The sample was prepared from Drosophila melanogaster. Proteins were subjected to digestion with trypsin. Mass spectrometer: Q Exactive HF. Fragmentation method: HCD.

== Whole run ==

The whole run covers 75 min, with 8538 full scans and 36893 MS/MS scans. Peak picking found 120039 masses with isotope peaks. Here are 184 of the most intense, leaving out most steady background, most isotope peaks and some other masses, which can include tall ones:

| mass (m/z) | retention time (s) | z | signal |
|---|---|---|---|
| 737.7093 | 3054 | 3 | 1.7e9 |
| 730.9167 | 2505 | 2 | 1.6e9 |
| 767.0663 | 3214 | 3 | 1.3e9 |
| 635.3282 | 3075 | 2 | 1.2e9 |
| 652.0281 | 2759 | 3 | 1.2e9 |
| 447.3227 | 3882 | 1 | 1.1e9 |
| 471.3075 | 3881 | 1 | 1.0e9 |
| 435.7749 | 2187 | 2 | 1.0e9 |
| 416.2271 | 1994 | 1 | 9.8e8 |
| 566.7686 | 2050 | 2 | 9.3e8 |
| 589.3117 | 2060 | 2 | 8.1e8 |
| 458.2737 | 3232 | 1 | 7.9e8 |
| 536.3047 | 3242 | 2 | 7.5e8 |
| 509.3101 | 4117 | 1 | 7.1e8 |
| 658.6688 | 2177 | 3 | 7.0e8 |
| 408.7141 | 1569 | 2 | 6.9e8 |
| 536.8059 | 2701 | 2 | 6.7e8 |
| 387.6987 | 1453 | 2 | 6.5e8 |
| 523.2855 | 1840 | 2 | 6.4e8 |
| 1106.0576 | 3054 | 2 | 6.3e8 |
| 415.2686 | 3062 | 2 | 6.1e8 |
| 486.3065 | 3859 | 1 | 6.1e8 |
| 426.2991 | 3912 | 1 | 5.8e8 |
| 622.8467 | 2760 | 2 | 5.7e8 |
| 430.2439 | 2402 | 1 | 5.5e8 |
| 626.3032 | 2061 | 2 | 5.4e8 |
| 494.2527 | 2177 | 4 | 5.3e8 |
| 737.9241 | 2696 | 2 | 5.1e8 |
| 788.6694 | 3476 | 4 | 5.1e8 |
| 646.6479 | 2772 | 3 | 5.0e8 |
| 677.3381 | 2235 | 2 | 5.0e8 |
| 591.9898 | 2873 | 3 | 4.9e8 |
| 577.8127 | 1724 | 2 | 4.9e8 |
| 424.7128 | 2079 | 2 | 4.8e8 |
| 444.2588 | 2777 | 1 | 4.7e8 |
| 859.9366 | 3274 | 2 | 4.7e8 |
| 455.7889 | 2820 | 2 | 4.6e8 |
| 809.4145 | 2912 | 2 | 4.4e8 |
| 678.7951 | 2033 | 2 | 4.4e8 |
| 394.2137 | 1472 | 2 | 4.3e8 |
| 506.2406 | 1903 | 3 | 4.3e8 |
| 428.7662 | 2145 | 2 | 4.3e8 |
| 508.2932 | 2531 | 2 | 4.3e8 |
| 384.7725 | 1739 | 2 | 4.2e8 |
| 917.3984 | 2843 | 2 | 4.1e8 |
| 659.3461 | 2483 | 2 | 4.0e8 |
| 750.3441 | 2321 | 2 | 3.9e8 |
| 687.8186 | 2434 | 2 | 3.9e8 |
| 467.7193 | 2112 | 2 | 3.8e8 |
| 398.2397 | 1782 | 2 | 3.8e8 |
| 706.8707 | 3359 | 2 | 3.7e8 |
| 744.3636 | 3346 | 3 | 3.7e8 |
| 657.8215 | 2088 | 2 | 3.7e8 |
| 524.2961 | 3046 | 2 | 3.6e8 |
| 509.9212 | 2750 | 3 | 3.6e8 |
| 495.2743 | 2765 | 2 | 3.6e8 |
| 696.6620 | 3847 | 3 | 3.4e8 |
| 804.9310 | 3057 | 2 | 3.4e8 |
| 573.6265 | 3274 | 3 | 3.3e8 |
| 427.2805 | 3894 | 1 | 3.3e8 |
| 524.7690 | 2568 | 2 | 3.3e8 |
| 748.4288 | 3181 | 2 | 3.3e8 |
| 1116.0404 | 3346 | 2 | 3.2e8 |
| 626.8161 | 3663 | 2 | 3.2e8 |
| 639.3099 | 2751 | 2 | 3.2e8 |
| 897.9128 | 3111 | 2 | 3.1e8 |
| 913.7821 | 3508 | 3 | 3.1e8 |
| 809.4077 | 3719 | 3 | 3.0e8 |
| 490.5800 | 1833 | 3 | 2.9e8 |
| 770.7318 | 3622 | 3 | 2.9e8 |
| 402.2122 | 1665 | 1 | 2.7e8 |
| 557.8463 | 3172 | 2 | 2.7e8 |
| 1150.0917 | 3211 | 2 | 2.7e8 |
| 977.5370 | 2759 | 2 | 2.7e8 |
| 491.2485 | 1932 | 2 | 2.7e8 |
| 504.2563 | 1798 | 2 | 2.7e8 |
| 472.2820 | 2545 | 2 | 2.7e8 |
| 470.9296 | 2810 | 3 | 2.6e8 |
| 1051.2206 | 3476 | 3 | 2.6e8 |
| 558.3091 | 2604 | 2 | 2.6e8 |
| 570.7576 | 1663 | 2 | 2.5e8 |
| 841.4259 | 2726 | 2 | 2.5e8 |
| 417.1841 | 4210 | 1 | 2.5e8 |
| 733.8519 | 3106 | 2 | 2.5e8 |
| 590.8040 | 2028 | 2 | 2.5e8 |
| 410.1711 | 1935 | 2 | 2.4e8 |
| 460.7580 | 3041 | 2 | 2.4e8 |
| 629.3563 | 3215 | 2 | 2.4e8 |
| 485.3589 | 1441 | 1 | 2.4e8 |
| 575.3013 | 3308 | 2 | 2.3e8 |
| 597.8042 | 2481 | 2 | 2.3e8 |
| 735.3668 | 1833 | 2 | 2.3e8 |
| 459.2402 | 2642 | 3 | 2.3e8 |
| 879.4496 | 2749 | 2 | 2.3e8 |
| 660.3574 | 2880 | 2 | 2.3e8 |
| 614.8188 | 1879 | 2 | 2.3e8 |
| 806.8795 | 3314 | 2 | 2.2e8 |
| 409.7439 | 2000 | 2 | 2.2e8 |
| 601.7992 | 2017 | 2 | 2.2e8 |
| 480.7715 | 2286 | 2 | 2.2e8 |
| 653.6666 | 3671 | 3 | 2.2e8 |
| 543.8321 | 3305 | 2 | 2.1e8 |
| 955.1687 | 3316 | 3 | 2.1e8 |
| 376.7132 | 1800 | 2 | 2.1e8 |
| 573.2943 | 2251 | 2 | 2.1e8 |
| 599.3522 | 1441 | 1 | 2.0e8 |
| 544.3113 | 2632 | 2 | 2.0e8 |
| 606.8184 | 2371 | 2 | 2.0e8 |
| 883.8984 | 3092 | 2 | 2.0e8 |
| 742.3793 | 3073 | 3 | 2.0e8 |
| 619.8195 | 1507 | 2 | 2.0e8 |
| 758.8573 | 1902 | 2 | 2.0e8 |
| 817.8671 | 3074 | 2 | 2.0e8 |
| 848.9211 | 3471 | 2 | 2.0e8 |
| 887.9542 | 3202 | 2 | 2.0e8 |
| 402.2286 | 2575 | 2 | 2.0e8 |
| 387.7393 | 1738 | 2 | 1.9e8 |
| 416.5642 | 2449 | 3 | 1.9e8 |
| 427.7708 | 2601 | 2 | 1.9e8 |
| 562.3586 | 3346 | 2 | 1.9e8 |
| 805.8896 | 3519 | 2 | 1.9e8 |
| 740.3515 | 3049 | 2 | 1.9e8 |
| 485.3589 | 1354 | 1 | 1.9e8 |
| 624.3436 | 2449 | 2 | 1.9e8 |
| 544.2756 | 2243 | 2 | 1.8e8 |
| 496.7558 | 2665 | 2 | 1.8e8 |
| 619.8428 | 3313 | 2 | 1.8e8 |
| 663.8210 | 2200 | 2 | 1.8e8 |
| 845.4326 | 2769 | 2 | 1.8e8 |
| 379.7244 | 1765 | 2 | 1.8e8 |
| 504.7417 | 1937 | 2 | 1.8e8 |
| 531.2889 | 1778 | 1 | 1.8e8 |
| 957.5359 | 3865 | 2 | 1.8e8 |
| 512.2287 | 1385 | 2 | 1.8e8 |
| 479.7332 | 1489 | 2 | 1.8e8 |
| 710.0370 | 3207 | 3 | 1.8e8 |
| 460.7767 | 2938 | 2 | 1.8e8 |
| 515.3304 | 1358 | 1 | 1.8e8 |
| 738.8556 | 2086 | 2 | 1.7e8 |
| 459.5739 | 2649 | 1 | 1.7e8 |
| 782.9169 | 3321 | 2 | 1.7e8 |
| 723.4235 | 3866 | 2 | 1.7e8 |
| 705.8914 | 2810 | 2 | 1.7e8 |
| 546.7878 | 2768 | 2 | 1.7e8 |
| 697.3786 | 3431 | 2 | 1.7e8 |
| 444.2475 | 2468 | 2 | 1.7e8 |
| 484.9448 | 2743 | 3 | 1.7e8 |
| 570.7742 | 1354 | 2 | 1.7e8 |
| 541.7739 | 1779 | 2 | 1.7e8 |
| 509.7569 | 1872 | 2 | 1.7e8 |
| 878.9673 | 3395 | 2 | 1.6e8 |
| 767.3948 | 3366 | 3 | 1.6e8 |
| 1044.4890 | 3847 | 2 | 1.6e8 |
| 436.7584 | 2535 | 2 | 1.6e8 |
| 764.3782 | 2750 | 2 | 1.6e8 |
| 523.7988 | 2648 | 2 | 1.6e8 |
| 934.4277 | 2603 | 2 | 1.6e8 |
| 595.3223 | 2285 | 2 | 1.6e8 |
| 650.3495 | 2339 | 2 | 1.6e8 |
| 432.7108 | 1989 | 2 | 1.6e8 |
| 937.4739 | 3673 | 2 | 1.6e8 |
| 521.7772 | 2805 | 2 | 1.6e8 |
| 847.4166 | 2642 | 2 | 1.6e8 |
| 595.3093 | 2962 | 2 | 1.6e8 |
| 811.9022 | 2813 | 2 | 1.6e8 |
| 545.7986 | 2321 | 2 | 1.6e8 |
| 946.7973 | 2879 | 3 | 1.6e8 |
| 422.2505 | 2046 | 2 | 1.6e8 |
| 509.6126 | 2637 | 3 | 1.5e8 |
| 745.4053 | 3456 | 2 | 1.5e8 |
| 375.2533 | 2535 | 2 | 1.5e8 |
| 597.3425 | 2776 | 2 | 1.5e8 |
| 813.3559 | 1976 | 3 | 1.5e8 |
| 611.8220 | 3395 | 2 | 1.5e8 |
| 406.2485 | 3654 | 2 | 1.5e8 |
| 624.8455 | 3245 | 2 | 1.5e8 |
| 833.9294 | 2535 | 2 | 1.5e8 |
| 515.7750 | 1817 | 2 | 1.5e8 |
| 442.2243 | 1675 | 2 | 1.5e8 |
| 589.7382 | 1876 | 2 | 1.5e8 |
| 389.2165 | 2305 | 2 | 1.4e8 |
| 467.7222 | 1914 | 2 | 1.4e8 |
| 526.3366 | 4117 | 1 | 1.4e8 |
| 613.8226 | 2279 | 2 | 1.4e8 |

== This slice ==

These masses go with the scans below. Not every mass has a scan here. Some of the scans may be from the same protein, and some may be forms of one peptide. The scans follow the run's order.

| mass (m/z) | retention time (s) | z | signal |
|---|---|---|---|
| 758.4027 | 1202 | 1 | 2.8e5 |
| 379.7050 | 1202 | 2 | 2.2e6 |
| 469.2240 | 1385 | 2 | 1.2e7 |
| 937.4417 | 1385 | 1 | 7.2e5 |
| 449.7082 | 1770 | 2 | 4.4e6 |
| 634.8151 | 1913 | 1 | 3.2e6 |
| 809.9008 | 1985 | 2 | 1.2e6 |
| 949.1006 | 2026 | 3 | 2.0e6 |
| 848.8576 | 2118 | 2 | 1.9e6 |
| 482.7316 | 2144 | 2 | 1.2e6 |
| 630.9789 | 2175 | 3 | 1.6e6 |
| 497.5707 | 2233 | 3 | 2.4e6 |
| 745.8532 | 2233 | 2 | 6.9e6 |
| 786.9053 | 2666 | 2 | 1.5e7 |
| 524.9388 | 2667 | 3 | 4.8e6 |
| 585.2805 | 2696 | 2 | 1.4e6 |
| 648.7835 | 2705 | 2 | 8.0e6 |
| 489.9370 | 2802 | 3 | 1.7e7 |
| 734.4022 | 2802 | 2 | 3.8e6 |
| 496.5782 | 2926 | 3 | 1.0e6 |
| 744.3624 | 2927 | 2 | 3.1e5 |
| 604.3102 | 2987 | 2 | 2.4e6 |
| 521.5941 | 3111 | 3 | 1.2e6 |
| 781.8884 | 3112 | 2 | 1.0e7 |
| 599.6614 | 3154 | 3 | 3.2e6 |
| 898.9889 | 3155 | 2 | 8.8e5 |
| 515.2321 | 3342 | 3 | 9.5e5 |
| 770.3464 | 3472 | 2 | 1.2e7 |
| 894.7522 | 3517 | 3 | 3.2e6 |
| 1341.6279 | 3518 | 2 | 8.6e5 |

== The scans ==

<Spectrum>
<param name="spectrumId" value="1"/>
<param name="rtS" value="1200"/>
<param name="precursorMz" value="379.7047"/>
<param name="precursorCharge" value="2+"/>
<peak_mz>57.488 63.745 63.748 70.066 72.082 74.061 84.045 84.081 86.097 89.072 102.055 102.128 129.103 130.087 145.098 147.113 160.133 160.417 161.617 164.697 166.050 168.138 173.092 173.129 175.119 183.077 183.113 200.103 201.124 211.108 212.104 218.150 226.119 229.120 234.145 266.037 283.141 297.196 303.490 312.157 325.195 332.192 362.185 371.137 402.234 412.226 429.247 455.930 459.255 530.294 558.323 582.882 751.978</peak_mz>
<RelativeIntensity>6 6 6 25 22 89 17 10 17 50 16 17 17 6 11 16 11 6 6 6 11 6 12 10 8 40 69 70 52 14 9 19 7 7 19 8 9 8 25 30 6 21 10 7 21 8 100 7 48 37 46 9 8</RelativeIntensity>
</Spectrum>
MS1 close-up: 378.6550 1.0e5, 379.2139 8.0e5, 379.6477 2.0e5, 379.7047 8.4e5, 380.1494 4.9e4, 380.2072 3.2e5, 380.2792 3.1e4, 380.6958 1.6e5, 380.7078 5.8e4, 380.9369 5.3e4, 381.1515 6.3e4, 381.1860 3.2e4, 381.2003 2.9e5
Likeliest peptide: EVTPNAK
Estimated confidence: 99%
Fragment assignments: imm P = 70.066 | imm V = 72.082 | imm T = 74.061 | imm E-H2O = 84.045 | imm K-NH3 = 84.081 | a1 = 102.055 | y1-H2O = 129.103 | y1-NH3 = 130.087 | y1 = 147.113 | a2 = 201.124 | b2-H2O = 211.108 | y2 = 218.150 | b2 = 229.120 | PNA internal = 283.141 | b3-H2O = 312.157 | y3 = 332.192 | y4 = 429.247 | y5 = 530.294

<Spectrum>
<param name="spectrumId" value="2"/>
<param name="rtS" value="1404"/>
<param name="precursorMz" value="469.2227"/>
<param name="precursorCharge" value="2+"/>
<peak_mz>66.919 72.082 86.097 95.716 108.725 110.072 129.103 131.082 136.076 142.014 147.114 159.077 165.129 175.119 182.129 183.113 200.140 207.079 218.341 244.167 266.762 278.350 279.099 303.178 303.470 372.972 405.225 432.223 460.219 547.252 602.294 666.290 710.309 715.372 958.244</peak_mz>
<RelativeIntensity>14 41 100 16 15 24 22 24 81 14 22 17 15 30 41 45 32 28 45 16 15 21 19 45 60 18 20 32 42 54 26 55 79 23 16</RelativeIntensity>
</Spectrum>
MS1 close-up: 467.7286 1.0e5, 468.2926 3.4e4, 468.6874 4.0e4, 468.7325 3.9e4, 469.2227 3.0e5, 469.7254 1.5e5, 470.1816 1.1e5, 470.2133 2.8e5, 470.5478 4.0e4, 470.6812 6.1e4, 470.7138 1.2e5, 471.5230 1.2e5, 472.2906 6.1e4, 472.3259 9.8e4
Likeliest peptide: QVYDEQR
Estimated confidence: 90%
Fragment assignments: imm V = 72.082 | imm Y = 136.076 | y1 = 175.119 | a2 = 200.140 | y2 = 303.178 | y3 = 432.223 | p-H2O^2 = 460.219 | y4 = 547.252 | y5 = 710.309

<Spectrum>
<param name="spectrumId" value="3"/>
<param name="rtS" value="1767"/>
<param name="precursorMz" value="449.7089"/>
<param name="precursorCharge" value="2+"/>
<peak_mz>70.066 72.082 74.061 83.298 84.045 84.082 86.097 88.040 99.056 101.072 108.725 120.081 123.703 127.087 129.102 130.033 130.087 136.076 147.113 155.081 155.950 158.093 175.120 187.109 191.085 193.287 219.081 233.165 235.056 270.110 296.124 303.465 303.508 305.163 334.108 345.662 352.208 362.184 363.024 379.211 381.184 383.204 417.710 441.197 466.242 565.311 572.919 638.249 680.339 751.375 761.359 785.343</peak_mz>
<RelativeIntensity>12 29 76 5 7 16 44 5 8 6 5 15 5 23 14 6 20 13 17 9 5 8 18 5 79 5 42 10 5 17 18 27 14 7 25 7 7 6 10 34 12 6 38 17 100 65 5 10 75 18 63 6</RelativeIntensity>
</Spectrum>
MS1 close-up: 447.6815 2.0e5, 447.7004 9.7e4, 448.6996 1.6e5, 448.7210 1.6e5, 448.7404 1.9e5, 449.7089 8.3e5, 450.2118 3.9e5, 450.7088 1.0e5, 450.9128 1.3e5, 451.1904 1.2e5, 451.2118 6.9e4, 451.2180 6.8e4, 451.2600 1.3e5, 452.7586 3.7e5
Likeliest peptide: M(+15.99)ADVSGFR
Estimated confidence: 99%
Fragment assignments: imm V = 72.082 | imm D = 88.040 | imm F = 120.081 | b2-CH4SO = 155.081 | y1-NH3 = 158.093 | y1 = 175.120 | VS internal = 187.109 | a2 = 191.085 | b2 = 219.081 | b3-CH4SO = 270.110 | y2-NH3 = 305.163 | b3 = 334.108 | y3-NH3 = 362.184 | y3 = 379.211 | p-CH4SO^2 = 417.710 | p-NH3^2 = 441.197 | y4 = 466.242 | y5 = 565.311 | y6 = 680.339 | y7 = 751.375

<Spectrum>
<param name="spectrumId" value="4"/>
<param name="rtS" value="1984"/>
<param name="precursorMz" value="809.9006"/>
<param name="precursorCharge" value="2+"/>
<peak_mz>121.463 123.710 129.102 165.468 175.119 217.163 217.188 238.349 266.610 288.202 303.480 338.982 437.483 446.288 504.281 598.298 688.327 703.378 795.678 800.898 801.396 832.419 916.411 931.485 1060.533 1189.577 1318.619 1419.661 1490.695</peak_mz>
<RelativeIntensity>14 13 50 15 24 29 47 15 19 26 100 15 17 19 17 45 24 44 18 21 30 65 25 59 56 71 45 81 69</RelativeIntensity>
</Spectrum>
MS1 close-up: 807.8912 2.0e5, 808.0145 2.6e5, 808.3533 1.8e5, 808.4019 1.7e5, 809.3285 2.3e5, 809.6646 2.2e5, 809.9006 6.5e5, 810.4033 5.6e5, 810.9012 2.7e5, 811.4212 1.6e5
Likeliest peptide: KATEEEVEQASELR
Estimated confidence: 99%
Fragment assignments: y1 = 175.119 | y2 = 288.202 | y4 = 504.281 | b6 = 688.327 | y6 = 703.378 | p-H2O^2 = 800.898 | p-NH3^2 = 801.396 | y7 = 832.419 | b8 = 916.411 | y8 = 931.485 | y9 = 1060.533 | y10 = 1189.577 | y11 = 1318.619 | y12 = 1419.661 | y13 = 1490.695

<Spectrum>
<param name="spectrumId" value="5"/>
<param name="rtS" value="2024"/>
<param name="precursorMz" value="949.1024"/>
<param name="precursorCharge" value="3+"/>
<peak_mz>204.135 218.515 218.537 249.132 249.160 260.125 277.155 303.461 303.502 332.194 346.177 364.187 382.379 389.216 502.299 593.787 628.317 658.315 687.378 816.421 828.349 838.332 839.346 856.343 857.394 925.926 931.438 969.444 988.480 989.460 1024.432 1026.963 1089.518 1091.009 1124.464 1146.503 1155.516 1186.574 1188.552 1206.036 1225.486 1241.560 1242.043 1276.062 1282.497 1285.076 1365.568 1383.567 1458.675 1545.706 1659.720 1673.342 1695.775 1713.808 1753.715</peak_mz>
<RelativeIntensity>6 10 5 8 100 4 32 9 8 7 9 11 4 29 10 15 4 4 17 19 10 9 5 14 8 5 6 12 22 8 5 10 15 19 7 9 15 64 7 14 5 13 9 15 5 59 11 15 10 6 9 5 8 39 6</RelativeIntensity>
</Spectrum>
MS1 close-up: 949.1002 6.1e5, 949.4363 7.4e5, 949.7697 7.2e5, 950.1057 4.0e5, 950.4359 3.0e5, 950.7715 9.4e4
Likeliest peptide: YISATEGADSHPASGGGTPTGDEGQIGQGK
Estimated confidence: 99%
Fragment assignments: y2 = 204.135 | a2 = 249.160 | SAT internal = 260.125 | b2 = 277.155 | y3 = 332.194 | b3-H2O = 346.177 | b3 = 364.187 | y4 = 389.216 | y5 = 502.299 | y12^2 = 593.787 | y7 = 687.378 | y8 = 816.421 | y19^2 = 857.394 | y20^2 = 925.926 | y9 = 931.438 | y21^2 = 969.444 | y10 = 988.480 | y22^2 = 1026.963 | y11 = 1089.518 | y24^2 = 1091.009 | y25-H2O^2 = 1146.503 | y25^2 = 1155.516 | y12 = 1186.574 | y26^2 = 1206.036 | y27^2 = 1241.560 | y28-H2O^2 = 1276.062 | y28^2 = 1285.076 | y16 = 1458.675 | y17 = 1545.706 | b18 = 1659.720 | y19-H2O = 1695.775 | y19 = 1713.808

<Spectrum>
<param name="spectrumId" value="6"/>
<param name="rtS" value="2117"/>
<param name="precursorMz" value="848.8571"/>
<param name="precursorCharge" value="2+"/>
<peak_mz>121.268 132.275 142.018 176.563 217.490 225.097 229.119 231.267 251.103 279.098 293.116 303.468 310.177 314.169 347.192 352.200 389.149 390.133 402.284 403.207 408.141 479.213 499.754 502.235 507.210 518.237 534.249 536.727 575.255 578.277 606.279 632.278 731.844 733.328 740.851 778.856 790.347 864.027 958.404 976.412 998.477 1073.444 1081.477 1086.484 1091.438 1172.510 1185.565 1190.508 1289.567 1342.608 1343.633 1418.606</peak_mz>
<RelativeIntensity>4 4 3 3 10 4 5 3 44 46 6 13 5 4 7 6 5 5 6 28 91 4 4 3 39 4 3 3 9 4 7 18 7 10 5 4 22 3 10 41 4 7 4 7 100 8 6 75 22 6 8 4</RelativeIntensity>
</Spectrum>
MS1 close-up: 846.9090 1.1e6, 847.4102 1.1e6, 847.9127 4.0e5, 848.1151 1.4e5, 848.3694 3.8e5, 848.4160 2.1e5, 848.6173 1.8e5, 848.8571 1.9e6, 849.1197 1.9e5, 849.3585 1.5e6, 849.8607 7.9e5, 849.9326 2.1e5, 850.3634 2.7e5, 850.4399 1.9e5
Likeliest peptide: DYEVVDEGGTGGDGGGGR
Estimated confidence: 99%
Fragment assignments: EV internal = 229.119 | a2 = 251.103 | b2 = 279.098 | YE internal = 293.116 | b3-H2O = 390.133 | y5 = 403.207 | b3 = 408.141 | a4 = 479.213 | b4 = 507.210 | y6 = 518.237 | y7 = 575.255 | b5 = 606.279 | y8 = 632.278 | y9 = 733.328 | y10 = 790.347 | y12-H2O = 958.404 | y12 = 976.412 | y13 = 1091.438 | y14 = 1190.508 | y15 = 1289.567

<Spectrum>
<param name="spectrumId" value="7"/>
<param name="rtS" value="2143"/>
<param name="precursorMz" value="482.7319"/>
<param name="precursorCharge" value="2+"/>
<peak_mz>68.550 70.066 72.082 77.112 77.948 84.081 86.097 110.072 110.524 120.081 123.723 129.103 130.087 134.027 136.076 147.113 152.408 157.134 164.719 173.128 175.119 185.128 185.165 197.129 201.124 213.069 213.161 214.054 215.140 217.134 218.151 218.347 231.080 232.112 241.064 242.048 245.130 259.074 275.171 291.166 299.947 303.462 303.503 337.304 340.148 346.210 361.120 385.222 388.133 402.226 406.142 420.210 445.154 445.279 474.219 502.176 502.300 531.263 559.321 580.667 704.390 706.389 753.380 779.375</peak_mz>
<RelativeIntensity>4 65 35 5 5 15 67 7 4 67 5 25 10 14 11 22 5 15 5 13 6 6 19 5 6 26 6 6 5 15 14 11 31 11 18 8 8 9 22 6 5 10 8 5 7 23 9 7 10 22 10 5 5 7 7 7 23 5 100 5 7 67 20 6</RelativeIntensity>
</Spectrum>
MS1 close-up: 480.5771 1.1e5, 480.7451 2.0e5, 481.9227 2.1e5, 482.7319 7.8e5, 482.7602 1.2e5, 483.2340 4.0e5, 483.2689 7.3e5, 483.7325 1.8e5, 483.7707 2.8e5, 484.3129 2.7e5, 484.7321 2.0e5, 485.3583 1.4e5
Likeliest peptide: C[+58.0055]PFGGVAGAK
Estimated confidence: 90%
Fragment assignments: imm P = 70.066 | imm V = 72.082 | imm K-NH3 = 84.081 | imm F = 120.081 | y1-H2O = 129.103 | y1-NH3 = 130.087 | a1 = 134.027 | y1 = 147.113 | y2-NH3 = 201.124 | PF-CO internal = 217.134 | y2 = 218.151 | a2 = 231.080 | b2-H2O = 241.064 | PF internal = 245.130 | b2 = 259.074 | y3 = 275.171 | y4 = 346.210 | b3-H2O = 388.133 | y9^2 = 402.226 | b3 = 406.142 | b4-H2O = 445.154 | y5 = 445.279 | p-NH3^2 = 474.219 | b5-H2O = 502.176 | y6 = 502.300 | y7 = 559.321 | y8 = 706.389

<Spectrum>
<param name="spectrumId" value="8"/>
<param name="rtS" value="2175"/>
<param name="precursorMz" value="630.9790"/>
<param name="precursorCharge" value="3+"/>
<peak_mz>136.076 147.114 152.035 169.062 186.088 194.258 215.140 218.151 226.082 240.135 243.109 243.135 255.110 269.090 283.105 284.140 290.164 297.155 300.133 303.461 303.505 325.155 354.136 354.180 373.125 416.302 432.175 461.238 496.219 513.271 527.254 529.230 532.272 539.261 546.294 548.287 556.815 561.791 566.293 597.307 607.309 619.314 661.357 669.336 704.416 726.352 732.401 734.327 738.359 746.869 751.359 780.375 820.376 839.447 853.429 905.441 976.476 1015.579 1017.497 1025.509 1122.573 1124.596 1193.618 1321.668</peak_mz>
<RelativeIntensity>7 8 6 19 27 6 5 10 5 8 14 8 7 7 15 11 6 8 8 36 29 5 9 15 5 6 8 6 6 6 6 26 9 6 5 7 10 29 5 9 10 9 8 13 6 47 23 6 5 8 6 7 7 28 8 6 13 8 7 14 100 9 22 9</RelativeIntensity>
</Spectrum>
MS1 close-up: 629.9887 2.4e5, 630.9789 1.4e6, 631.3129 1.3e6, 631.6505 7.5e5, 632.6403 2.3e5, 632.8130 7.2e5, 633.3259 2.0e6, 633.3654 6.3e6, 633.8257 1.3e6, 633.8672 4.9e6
Likeliest peptide: GQGGVGNGAAPWIGHANEAK
Estimated confidence: 99%
Fragment assignments: y1 = 147.114 | b2-NH3 = 169.062 | b2 = 186.088 | y2 = 218.151 | b3-NH3 = 226.082 | AAP internal = 240.135 | b3 = 243.109 | b4-NH3 = 283.105 | PW internal = 284.140 | GAAP internal = 297.155 | b4 = 300.133 | y4 = 461.238 | y9^2 = 513.271 | y5 = 532.272 | y10^2 = 561.791 | y11^2 = 597.307 | y6 = 669.336 | y7 = 726.352 | y15-NH3^2 = 738.359 | y15^2 = 746.869 | b10-H2O = 751.359 | y8 = 839.447 | y18^2 = 853.429 | y9 = 1025.509 | y10 = 1122.573 | y11 = 1193.618 | y13 = 1321.668

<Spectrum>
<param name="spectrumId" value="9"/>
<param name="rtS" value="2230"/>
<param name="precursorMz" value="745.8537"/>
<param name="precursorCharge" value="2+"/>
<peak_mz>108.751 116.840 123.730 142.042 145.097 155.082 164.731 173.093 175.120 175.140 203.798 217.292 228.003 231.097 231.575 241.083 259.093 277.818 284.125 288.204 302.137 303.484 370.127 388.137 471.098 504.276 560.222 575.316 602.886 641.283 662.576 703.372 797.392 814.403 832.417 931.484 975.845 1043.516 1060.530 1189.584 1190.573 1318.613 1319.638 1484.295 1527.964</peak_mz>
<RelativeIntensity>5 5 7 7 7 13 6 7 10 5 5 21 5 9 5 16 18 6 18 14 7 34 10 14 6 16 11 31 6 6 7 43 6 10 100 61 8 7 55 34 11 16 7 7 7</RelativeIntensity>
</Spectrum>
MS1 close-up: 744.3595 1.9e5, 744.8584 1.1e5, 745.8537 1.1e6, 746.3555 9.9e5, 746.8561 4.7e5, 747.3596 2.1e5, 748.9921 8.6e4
Against scan 4, the neutral mass is about 128.09 Da lighter. Recurring here: scan 4's y2, y4, y6, y7, y8, y9, y10 and y11. Shifted by that mass: that scan's b6 to 560.222 (b5 here).
Likeliest peptide: ATEEEVEQASELR
Estimated confidence: 99%
Fragment assignments: a2 = 145.097 | b2-H2O = 155.082 | b2 = 173.093 | y1 = 175.120 | TE internal = 231.097 | EE-H2O internal = 241.083 | EE internal = 259.093 | b3-H2O = 284.125 | y2 = 288.204 | b3 = 302.137 | EEE-H2O internal = 370.127 | EEE internal = 388.137 | y4 = 504.276 | b5 = 560.222 | y5 = 575.316 | b6-H2O = 641.283 | y6 = 703.372 | y7-H2O = 814.403 | y7 = 832.417 | y8 = 931.484 | y9-NH3 = 1043.516 | y9 = 1060.530 | y10 = 1189.584 | y11 = 1318.613

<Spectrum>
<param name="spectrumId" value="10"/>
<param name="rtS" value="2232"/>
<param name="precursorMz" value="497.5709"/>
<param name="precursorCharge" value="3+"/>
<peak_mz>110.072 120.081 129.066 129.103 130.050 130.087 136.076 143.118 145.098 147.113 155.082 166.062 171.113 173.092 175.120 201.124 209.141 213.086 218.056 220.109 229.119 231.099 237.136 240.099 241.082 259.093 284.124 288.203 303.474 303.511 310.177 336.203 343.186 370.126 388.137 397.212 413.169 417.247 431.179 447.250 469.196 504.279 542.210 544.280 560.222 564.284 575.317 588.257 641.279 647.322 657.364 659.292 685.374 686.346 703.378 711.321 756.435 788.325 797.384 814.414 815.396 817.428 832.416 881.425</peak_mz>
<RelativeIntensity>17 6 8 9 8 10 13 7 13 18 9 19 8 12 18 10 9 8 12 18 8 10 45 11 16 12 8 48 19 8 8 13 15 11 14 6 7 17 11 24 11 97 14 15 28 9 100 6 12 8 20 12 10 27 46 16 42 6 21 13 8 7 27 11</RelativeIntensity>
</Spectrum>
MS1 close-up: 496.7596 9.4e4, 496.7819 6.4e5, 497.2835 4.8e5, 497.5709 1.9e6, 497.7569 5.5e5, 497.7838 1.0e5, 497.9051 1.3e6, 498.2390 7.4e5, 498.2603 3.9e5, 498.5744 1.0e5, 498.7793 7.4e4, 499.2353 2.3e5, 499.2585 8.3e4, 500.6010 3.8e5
Same neutral mass as scan 9, at another charge and at about the same time. The peaks in common include scan 9's b2, b5, y1, y2, y4, y5, y6 and y7.
Likeliest peptide: ATEEEVEQASELR
Estimated confidence: 99%
Fragment assignments: a2 = 145.098 | b2-H2O = 155.082 | b2 = 173.092 | y1 = 175.120 | EV-CO internal = 201.124 | TE-H2O internal = 213.086 | EV internal = 229.119 | TE internal = 231.099 | EE-H2O internal = 241.082 | EE internal = 259.093 | b3-H2O = 284.124 | y2 = 288.203 | y6-H2O^2 = 343.186 | EEE-H2O internal = 370.126 | EEE internal = 388.137 | b4-H2O = 413.169 | y3 = 417.247 | b4 = 431.179 | y4 = 504.279 | b5-H2O = 542.210 | b5 = 560.222 | y5 = 575.317 | b6-H2O = 641.279 | b6 = 659.292 | y6-NH3 = 686.346 | y6 = 703.378 | y7-H2O = 814.414 | y7-NH3 = 815.396 | y7 = 832.416
Likely interfering peptide: VHVIFSYK (2+, m/z 496.78): y1 = 147.113 | b2 = 237.136 | y2 = 310.177 | b3 = 336.203 | y3 = 397.212 | y4 = 544.280 | y5 = 657.364 | y6 = 756.435

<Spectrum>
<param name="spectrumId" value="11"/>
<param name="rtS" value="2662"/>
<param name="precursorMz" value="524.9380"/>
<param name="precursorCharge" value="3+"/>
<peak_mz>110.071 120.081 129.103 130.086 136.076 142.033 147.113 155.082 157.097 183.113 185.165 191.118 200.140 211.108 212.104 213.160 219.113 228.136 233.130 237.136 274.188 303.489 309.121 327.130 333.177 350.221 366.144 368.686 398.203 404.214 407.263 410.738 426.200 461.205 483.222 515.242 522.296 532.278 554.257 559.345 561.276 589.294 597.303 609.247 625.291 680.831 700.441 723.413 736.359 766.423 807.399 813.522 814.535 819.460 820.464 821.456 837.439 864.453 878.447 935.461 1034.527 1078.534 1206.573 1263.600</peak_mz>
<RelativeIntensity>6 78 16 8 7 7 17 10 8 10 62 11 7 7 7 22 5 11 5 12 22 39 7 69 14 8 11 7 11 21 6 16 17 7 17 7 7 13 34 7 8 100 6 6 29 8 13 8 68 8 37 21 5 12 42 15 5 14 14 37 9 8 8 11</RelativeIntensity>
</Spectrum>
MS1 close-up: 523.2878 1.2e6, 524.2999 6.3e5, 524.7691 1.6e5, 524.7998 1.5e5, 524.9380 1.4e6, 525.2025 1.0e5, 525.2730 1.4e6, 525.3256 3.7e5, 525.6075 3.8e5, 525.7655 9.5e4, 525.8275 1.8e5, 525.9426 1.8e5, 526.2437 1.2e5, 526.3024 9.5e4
Likeliest peptide: IVPGGDVGAAFGQAGEK
Estimated confidence: 99%
Fragment assignments: imm F = 120.081 | y1-H2O = 129.103 | y1-NH3 = 130.086 | y1 = 147.113 | PG internal = 155.082 | VG internal = 157.097 | a2 = 185.165 | AF-CO internal = 191.118 | PGG internal = 212.104 | b2 = 213.160 | AF internal = 219.113 | VGA internal = 228.136 | PGGD internal = 327.130 | y3 = 333.177 | y7^2 = 368.686 | y4 = 404.214 | PGGDV internal = 426.200 | PGGDVG internal = 483.222 | y5-NH3 = 515.242 | y5 = 532.278 | y6 = 589.294 | y15^2 = 680.831 | y7 = 736.359 | y8 = 807.399 | b10 = 837.439 | y9 = 878.447 | y10 = 935.461 | y11 = 1034.527 | y13 = 1206.573 | y14 = 1263.600

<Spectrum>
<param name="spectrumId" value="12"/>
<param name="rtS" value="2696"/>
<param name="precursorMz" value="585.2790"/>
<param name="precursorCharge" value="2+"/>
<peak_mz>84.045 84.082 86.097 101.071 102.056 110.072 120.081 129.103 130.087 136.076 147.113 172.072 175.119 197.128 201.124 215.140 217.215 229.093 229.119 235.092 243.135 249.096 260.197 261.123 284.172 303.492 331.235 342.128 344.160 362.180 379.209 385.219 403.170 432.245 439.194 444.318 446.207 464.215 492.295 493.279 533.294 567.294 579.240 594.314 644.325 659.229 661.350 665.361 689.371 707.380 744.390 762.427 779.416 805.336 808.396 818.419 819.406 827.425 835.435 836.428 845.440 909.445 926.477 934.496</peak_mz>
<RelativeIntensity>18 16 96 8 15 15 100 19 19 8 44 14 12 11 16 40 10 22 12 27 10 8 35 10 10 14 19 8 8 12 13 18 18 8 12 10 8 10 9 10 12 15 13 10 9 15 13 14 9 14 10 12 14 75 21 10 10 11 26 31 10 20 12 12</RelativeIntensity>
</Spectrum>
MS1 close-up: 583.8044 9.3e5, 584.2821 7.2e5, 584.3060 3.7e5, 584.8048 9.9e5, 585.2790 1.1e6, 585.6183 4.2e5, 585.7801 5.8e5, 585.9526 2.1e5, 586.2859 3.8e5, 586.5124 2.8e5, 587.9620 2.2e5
Likeliest peptide: (+42.01)-AFTM(+15.99)QTGDLK
Estimated confidence: 99%
Fragment assignments: imm Q-NH3 = 84.045 | imm K-NH3 = 84.082 | imm L/I = 86.097 | imm Q = 101.071 | imm F = 120.081 | y1-H2O = 129.103 | y1-NH3 = 130.087 | y1 = 147.113 | y2 = 260.197 | b2 = 261.123 | b3-H2O = 344.160 | y4 = 432.245 | y5 = 533.294 | y6-NH3 = 644.325 | y6 = 661.350 | y7-CH4SO = 744.390 | y7 = 808.396 | y8-CH4SO = 845.440 | y8 = 909.445

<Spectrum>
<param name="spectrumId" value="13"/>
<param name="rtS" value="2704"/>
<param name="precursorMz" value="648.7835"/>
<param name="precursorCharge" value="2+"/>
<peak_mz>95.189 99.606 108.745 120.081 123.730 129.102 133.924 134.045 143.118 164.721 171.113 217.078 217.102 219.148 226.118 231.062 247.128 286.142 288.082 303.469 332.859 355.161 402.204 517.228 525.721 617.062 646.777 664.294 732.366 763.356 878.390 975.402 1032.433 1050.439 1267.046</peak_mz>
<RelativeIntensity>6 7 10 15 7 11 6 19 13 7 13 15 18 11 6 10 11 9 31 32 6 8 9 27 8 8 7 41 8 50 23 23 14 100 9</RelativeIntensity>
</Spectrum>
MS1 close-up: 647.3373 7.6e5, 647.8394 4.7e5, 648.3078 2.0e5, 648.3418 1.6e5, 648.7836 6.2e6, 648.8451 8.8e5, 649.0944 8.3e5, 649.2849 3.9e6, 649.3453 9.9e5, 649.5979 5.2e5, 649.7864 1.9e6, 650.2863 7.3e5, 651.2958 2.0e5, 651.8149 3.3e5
Likeliest peptide: KDSADFVDDGLD
Estimated confidence: 99%
Fragment assignments: imm F = 120.081 | y1 = 134.045 | GL-CO internal = 143.118 | GL internal = 171.113 | b2-H2O = 226.118 | DD internal = 231.062 | y2 = 247.128 | y3-H2O = 286.142 | DDG internal = 288.082 | b4 = 402.204 | b5 = 517.228 | b10^2 = 525.721 | b6 = 664.294 | b7 = 763.356 | b8 = 878.390 | b9-H2O = 975.402 | b10-H2O = 1032.433 | b10 = 1050.439

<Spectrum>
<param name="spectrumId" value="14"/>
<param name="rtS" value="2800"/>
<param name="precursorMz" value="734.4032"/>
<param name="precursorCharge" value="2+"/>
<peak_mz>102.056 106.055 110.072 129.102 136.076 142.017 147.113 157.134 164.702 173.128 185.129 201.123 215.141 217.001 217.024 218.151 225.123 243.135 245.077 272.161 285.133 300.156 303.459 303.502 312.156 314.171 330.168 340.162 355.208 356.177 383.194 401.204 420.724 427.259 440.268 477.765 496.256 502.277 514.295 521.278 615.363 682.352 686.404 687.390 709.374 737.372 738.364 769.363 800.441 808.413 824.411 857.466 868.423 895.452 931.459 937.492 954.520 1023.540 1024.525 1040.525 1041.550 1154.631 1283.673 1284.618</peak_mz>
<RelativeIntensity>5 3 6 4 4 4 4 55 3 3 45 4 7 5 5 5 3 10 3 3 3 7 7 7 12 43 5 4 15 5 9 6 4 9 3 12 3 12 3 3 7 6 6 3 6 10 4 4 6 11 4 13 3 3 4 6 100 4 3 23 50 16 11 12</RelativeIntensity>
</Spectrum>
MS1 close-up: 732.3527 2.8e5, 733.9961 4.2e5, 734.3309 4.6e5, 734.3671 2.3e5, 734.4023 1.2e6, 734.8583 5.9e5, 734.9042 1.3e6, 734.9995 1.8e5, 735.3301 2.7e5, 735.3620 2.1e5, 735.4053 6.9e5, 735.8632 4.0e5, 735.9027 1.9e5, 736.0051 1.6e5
Likeliest peptide: AIELSPGNALFHAK
Estimated confidence: 99%
Fragment assignments: imm E = 102.056 | imm H = 110.072 | y1-H2O = 129.102 | y1 = 147.113 | a2 = 157.134 | b2 = 185.129 | y2-NH3 = 201.123 | IE-CO internal = 215.141 | y2 = 218.151 | IE-H2O internal = 225.123 | IE internal = 243.135 | FH internal = 285.133 | ELS-H2O internal = 312.156 | b3 = 314.171 | ELS internal = 330.168 | PGNA internal = 340.162 | y3 = 355.208 | y8-NH3^2 = 420.724 | b4 = 427.259 | y9^2 = 477.765 | y4 = 502.277 | b5 = 514.295 | y10^2 = 521.278 | y5 = 615.363 | y6 = 686.404 | y7 = 800.441 | y8 = 857.466 | y9-NH3 = 937.492 | y9 = 954.520 | y10-H2O = 1023.540 | y10-NH3 = 1024.525 | y10 = 1041.550 | y11 = 1154.631 | y12 = 1283.673

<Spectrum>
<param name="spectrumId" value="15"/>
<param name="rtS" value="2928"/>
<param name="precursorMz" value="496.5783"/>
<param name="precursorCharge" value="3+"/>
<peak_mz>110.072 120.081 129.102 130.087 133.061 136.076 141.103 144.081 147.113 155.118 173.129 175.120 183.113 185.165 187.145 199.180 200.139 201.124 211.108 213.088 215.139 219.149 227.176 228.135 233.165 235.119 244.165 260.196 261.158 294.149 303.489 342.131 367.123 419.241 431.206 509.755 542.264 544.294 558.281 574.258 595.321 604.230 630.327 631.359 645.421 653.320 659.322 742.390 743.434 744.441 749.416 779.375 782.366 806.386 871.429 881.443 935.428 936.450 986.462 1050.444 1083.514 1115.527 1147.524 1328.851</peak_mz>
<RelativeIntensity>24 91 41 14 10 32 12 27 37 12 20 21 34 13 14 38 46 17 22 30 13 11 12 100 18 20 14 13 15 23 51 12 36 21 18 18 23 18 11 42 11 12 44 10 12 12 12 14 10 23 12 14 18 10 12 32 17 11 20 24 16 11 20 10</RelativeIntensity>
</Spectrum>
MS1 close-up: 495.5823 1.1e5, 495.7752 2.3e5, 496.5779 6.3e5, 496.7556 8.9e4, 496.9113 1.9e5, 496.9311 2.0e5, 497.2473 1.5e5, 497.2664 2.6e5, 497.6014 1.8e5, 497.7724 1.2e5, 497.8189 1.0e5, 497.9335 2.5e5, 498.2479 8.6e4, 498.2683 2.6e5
Likeliest peptide: LNLPDEFDLHM(+15.99)K
Estimated confidence: 99%
Fragment assignments: imm H = 110.072 | imm F = 120.081 | y1-H2O = 129.102 | y1-NH3 = 130.087 | y1 = 147.113 | a2 = 200.139 | b2-NH3 = 211.108 | b2 = 228.135 | y2 = 294.149 | PDE internal = 342.131 | y3 = 431.206 | y4 = 544.294 | y9^2 = 574.258 | y5-CH4SO = 595.321 | y5 = 659.322 | y6-CH4SO = 742.390 | y6 = 806.386 | y7-CH4SO = 871.429 | y7 = 935.428 | y8-CH4SO = 986.462 | y8 = 1050.444 | y9-CH4SO = 1083.514 | y9 = 1147.524

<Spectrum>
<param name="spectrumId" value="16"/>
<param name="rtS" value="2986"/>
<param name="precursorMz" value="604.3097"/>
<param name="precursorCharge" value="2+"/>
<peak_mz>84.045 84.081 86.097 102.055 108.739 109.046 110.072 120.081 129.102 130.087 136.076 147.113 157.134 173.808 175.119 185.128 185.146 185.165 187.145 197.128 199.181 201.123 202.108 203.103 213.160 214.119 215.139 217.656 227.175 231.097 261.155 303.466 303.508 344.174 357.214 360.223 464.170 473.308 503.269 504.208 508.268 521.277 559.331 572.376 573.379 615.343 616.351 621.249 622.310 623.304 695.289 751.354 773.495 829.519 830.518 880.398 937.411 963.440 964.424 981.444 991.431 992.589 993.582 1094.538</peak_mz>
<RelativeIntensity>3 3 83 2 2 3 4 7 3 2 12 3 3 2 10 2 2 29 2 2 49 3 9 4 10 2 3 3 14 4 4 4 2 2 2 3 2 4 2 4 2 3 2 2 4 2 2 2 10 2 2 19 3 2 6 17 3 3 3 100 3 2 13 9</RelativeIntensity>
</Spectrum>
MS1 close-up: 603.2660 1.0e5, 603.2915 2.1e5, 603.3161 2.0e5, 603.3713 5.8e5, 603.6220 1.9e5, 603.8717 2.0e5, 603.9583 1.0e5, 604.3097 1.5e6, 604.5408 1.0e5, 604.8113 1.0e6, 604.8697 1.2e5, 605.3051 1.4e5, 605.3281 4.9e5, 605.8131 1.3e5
Likeliest peptide: IITEENFWR
Estimated confidence: 99%
Fragment assignments: imm E-H2O = 84.045 | imm L/I = 86.097 | imm E = 102.055 | imm F = 120.081 | y1 = 175.119 | IT-CO internal = 187.145 | IT-H2O internal = 197.128 | a2 = 199.181 | TE-CO internal = 203.103 | IT internal = 215.139 | b2 = 227.175 | TE internal = 231.097 | y2-NH3 = 344.174 | y3 = 508.268 | y4 = 622.310 | y5 = 751.354 | y6 = 880.398 | y7-H2O = 963.440 | y7-NH3 = 964.424 | y7 = 981.444 | y8 = 1094.538
Likely interfering peptide: VIYGSLVLVNK (2+, m/z 602.87): y1 = 147.113 | b2 = 213.160 | y2 = 261.155 | y3 = 360.223 | y4 = 473.308 | y5 = 572.376 | y8 = 829.519

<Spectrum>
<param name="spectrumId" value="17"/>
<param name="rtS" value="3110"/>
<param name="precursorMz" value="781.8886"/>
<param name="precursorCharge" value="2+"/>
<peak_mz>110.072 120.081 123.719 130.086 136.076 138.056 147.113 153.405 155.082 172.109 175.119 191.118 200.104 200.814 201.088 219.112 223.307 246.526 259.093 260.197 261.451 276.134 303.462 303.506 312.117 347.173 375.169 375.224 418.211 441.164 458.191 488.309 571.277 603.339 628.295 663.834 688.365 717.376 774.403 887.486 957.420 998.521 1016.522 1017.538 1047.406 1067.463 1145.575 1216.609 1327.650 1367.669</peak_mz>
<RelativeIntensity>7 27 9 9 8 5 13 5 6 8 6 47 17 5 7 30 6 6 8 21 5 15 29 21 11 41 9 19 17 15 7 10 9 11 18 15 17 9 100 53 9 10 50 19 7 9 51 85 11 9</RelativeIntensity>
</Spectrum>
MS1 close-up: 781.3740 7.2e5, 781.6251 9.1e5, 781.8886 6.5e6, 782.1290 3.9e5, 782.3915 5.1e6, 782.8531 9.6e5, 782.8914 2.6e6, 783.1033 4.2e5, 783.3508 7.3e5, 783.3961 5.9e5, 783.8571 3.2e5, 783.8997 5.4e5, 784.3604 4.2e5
Likeliest peptide: AFQAEELGNDLDIK
Estimated confidence: 99%
Fragment assignments: imm F = 120.081 | y1-NH3 = 130.086 | y1 = 147.113 | QA-CO internal = 172.109 | a2 = 191.118 | QA internal = 200.104 | AE internal = 201.088 | b2 = 219.112 | EE internal = 259.093 | y2 = 260.197 | FQ internal = 276.134 | b3 = 347.173 | y3 = 375.224 | b4 = 418.211 | QAEE internal = 458.191 | y4 = 488.309 | y5 = 603.339 | y12-H2O^2 = 663.834 | y6 = 717.376 | y7 = 774.403 | y8 = 887.486 | y9-H2O = 998.521 | y9 = 1016.522 | y10 = 1145.575 | y11 = 1216.609 | y12-NH3 = 1327.650

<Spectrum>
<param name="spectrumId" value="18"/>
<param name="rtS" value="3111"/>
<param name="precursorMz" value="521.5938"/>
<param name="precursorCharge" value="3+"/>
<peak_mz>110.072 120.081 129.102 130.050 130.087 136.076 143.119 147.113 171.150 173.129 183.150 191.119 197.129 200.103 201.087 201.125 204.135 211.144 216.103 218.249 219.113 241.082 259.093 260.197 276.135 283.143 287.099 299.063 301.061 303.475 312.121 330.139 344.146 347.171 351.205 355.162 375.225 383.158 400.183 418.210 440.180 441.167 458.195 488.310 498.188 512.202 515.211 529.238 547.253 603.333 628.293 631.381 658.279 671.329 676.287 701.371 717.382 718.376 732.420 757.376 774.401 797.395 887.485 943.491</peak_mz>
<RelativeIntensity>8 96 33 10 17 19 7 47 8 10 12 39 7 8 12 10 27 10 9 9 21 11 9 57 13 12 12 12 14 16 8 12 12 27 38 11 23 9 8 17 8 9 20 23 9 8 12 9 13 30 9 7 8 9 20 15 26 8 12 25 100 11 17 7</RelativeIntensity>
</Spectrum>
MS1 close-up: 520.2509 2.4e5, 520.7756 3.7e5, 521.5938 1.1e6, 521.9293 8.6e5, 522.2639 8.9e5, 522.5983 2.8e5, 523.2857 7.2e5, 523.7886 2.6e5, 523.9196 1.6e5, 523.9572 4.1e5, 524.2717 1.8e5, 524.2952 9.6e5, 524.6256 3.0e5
Same neutral mass as scan 17, at another charge and at about the same time. Recurring here: scan 17's y1, y2, y3, y4, y5, y6, y7 and y8.
Likeliest peptide: AFQAEELGNDLDIK
Estimated confidence: 99%
Fragment assignments: imm F = 120.081 | y1-H2O = 129.102 | y1-NH3 = 130.087 | y1 = 147.113 | a2 = 191.119 | QA internal = 200.103 | AE internal = 201.087 | b2 = 219.113 | EE-H2O internal = 241.082 | EE internal = 259.093 | y2 = 260.197 | FQ internal = 276.135 | GND internal = 287.099 | DLD internal = 344.146 | b3 = 347.171 | y3 = 375.225 | LGND internal = 400.183 | b4 = 418.210 | y4 = 488.310 | b5-H2O = 529.238 | b5 = 547.253 | y5 = 603.333 | b6-H2O = 658.279 | b6 = 676.287 | y6 = 717.382 | y7-NH3 = 757.376 | y7 = 774.401 | y8 = 887.485

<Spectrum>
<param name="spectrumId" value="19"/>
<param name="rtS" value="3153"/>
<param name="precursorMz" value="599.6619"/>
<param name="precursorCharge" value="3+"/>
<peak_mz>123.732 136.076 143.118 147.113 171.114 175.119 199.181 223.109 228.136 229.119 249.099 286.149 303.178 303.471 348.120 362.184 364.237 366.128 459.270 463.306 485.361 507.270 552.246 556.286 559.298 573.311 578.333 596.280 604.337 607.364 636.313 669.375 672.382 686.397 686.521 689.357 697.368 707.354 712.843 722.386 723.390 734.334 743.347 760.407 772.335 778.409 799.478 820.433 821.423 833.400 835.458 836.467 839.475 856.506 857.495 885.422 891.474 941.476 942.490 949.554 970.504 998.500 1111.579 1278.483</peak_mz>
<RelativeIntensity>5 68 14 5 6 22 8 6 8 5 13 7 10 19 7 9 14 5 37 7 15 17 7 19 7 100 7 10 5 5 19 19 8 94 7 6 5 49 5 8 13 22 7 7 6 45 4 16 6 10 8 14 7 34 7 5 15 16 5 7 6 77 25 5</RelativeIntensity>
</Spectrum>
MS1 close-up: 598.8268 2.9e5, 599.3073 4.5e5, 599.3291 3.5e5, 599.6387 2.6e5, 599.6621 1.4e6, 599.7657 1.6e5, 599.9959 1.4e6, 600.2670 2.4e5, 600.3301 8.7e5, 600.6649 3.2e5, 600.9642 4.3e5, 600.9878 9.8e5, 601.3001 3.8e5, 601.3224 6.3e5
Likeliest peptide: LLHVDEAYGILNGVQR
Estimated confidence: 99%
Fragment assignments: imm Y = 136.076 | GI-CO internal = 143.118 | GI internal = 171.114 | y1 = 175.119 | a2 = 199.181 | LN internal = 228.136 | y2-NH3 = 286.149 | y2 = 303.178 | b3 = 364.237 | y4 = 459.270 | b4 = 463.306 | b10^2 = 556.286 | y5 = 573.311 | b5 = 578.333 | y6-NH3 = 669.375 | y6 = 686.397 | b6-H2O = 689.357 | b7-H2O = 760.407 | b7 = 778.409 | y7 = 799.478 | y8-NH3 = 839.475 | y8 = 856.506 | b8 = 941.476 | a9 = 970.504 | b9 = 998.500 | b10 = 1111.579

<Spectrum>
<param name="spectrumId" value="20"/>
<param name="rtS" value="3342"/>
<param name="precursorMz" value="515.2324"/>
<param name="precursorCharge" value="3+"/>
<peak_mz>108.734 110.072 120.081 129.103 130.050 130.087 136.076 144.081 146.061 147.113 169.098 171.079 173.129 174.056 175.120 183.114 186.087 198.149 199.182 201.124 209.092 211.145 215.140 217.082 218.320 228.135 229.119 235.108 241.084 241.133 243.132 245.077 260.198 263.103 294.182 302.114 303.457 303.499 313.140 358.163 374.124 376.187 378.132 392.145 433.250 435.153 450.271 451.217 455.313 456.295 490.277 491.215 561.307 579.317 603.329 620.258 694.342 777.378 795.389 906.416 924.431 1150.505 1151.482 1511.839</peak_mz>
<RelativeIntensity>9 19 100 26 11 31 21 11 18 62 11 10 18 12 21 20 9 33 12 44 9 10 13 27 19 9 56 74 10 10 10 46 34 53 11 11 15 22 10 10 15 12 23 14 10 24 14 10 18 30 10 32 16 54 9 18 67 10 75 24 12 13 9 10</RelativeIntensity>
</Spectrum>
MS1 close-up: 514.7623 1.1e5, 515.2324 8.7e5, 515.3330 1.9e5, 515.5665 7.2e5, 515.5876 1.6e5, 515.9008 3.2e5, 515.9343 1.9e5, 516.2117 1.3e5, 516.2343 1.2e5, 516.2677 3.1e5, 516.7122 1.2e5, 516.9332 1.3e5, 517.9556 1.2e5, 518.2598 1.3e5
Likeliest peptide: LDFDEETDEW(+3.99)LK
Estimated confidence: 90%
Fragment assignments: imm F = 120.081 | y1-H2O = 129.103 | y1-NH3 = 130.087 | y1 = 147.113 | a2 = 201.124 | TD internal = 217.082 | b2 = 229.119 | DF-CO internal = 235.108 | DE internal = 245.077 | y2 = 260.198 | DF internal = 263.103 | b3 = 376.187 | DFD internal = 378.132 | FDE internal = 392.145 | y3-NH3 = 433.250 | DEW(+3.99) internal = 435.153 | y3 = 450.271 | b4 = 491.215 | y4-H2O = 561.307 | y4 = 579.317 | b5 = 620.258 | y5 = 694.342 | y6-H2O = 777.378 | y6 = 795.389 | y7-H2O = 906.416 | y7 = 924.431 | y9-NH3 = 1151.482

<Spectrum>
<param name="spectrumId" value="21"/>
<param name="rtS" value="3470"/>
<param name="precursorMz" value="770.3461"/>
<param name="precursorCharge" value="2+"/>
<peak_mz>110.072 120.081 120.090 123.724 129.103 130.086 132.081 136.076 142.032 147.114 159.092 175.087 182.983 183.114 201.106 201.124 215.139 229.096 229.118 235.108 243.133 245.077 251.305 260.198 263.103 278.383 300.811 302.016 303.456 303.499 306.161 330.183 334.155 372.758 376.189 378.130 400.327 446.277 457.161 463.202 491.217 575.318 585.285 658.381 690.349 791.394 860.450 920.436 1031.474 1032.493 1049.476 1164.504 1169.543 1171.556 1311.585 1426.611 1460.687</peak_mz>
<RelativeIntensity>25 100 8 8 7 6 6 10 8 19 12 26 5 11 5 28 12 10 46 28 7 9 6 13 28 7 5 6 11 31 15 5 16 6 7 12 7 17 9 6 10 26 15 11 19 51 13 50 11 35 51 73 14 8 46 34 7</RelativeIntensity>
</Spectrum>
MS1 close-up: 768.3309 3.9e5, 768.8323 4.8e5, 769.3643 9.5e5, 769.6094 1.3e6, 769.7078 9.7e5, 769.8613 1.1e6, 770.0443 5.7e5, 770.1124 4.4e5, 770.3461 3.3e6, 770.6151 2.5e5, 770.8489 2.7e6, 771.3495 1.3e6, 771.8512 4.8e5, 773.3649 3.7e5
Relative to scan 20, this peptide measures about 4.00 Da lighter. Recurring here: that scan's b2, b3, b4, y1 and y2. Moved by the same mass: that scan's y3 to 446.277, y4 to 575.318, y5 to 690.349, y6 to 791.394, y7 to 920.436.
Likeliest peptide: LDFDEETDEWLK
Estimated confidence: 99%
Fragment assignments: imm F = 120.081 | y1-H2O = 129.103 | y1-NH3 = 130.086 | y1 = 147.114 | imm W = 159.092 | a2 = 201.124 | b2 = 229.118 | DF-CO internal = 235.108 | DE internal = 245.077 | y2 = 260.198 | DF internal = 263.103 | b3 = 376.189 | DFD internal = 378.130 | y3 = 446.277 | b4 = 491.217 | y4 = 575.318 | y5 = 690.349 | y6 = 791.394 | y7 = 920.436 | y8-H2O = 1031.474 | y8 = 1049.476 | y9 = 1164.504 | y10 = 1311.585 | y11 = 1426.611

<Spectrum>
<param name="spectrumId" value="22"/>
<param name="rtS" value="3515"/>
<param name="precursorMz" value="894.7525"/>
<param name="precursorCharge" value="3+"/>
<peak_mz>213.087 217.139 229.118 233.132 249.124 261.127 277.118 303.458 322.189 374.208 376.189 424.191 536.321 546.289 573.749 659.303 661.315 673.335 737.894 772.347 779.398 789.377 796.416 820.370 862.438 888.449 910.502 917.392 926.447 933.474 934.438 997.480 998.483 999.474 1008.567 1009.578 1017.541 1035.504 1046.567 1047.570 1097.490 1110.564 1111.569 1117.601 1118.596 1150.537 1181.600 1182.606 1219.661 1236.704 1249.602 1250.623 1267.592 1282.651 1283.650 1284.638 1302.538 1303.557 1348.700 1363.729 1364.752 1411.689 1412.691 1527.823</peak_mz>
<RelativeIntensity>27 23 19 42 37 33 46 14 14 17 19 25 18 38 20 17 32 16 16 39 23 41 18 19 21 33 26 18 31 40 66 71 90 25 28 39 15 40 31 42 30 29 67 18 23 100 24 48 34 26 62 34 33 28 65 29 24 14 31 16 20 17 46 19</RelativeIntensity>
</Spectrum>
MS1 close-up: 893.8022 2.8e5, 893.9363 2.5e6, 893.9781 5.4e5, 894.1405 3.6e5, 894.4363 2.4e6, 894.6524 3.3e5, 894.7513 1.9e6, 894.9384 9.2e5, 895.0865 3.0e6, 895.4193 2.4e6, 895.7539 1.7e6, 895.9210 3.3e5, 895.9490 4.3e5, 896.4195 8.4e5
Likeliest peptide: M(+15.99)IINGQM(+15.99)NPDSSLVDFVQDGDLNK
Estimated confidence: 90%
Fragment assignments: a2 = 233.132 | b2 = 261.127 | b3 = 374.208 | y5 = 546.289 | y6 = 661.315 | b6 = 673.335 | y7-NH3 = 772.347 | y7 = 789.377 | b7 = 820.370 | y8 = 888.449 | b8-NH3 = 917.392 | y9 = 1035.504 | y10 = 1150.537 | y11 = 1249.602 | b12-H2O = 1302.538
Likely interfering peptide: EFVETALAM(+15.99)NETLFR (2+, m/z 893.94): b2 = 277.118 | y2 = 322.189 | b3 = 376.189 | y4 = 536.321 | y7 = 926.447 | y8 = 997.480 | y9 = 1110.564 | y10 = 1181.600 | y11 = 1282.651 | y12 = 1411.689

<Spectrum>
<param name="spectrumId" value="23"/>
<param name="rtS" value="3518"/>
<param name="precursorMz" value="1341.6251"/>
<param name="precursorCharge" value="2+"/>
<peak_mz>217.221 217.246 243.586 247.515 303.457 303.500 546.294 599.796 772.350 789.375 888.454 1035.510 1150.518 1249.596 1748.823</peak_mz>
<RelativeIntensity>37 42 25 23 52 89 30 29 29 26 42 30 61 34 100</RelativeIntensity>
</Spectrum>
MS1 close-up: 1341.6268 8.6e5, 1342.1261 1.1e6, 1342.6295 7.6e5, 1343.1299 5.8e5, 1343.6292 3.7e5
The same neutral mass as scan 22, in a different charge state and at about the same time. Shared peaks include scan 22's y5, y7, y8, y9, y10 and y11.
Likeliest peptide: M(+15.99)IINGQM(+15.99)NPDSSLVDFVQDGDLNK
Estimated confidence: 90%
Fragment assignments: y5 = 546.294 | y7-NH3 = 772.350 | y7 = 789.375 | y8 = 888.454 | y9 = 1035.510 | y10 = 1150.518 | y11 = 1249.596 | y16 = 1748.823

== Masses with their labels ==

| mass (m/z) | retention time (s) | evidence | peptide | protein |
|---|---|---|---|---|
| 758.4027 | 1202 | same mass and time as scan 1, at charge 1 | EVTPNAK | HIP-R |
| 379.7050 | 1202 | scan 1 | EVTPNAK | HIP-R |
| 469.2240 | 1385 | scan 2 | QVYDEQR | Trm7-32 |
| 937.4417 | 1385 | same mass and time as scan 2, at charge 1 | QVYDEQR | Trm7-32 |
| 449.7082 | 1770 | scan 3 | M(+15.99)ADVSGFR | sel |
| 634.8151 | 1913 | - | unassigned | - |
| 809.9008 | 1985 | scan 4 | KATEEEVEQASELR | HIP-R |
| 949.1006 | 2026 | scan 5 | YISATEGADSHPASGGGTPTGDEGQIGQGK | Sap47 |
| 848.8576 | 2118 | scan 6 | DYEVVDEGGTGGDGGGGR | Sap47 |
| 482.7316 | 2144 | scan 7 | C[+58.0055]PFGGVAGAK | HIP-R |
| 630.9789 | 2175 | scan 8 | GQGGVGNGAAPWIGHANEAK | Sap47 |
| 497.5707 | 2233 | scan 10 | ATEEEVEQASELR | HIP-R |
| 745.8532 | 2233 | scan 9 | ATEEEVEQASELR | HIP-R |
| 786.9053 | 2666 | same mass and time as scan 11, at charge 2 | IVPGGDVGAAFGQAGEK | HIP-R |
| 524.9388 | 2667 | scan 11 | IVPGGDVGAAFGQAGEK | HIP-R |
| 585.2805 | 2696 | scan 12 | (+42.01)-AFTM(+15.99)QTGDLK | HIP-R |
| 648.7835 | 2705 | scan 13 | KDSADFVDDGLD | HIP-R |
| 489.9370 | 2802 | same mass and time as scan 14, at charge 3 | AIELSPGNALFHAK | HIP-R |
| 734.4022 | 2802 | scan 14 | AIELSPGNALFHAK | HIP-R |
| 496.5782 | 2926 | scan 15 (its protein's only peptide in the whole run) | LNLPDEFDLHM(+15.99)K | CG7194 (rests on one peptide) |
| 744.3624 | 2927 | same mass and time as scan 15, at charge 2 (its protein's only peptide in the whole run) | LNLPDEFDLHM(+15.99)K | CG7194 (rests on one peptide) |
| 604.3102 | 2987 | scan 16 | IITEENFWR | Sap47 |
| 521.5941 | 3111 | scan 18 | AFQAEELGNDLDIK | sel |
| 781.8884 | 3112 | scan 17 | AFQAEELGNDLDIK | sel |
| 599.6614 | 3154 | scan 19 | LLHVDEAYGILNGVQR | Trm7-32 |
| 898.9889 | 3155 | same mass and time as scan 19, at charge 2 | LLHVDEAYGILNGVQR | Trm7-32 |
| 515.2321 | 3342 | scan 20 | LDFDEETDEW(+3.99)LK | HIP-R |
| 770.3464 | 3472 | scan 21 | LDFDEETDEWLK | HIP-R |
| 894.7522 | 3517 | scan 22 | M(+15.99)IINGQM(+15.99)NPDSSLVDFVQDGDLNK | sel |
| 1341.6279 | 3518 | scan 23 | M(+15.99)IINGQM(+15.99)NPDSSLVDFVQDGDLNK | sel |

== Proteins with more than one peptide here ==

- Scans 1, 4, 7, 9, 10, 11, 12, 13, 14, 20 and 21: 9 peptides of Hsc70-interacting protein 2 (HIP-R, Q86DS1). These scans cover residues 2-11, 60-69, 117-130, 152-165, 223-241, 339-355 and 366-377 of its 377 residues.
- Scans 2 and 19: 2 peptides of tRNA (cytidine(32)-2'-O)-methyltransferase (Trm7-32, Q9VEP1). These scans cover residues 29-44 and 293-299 of its 302 residues.
- Scans 3, 17, 18, 22 and 23: 3 peptides of Protein seele (sel, Q7JXF7). These scans cover residues 49-56, 107-130 and 150-163 of its 189 residues.
- Scans 5, 6, 8 and 16: 4 peptides of Synapse-associated protein of 47 kDa (Sap47, Q960T2). These scans cover residues 169-198, 253-272, 329-337 and 488-505 of its 551 residues.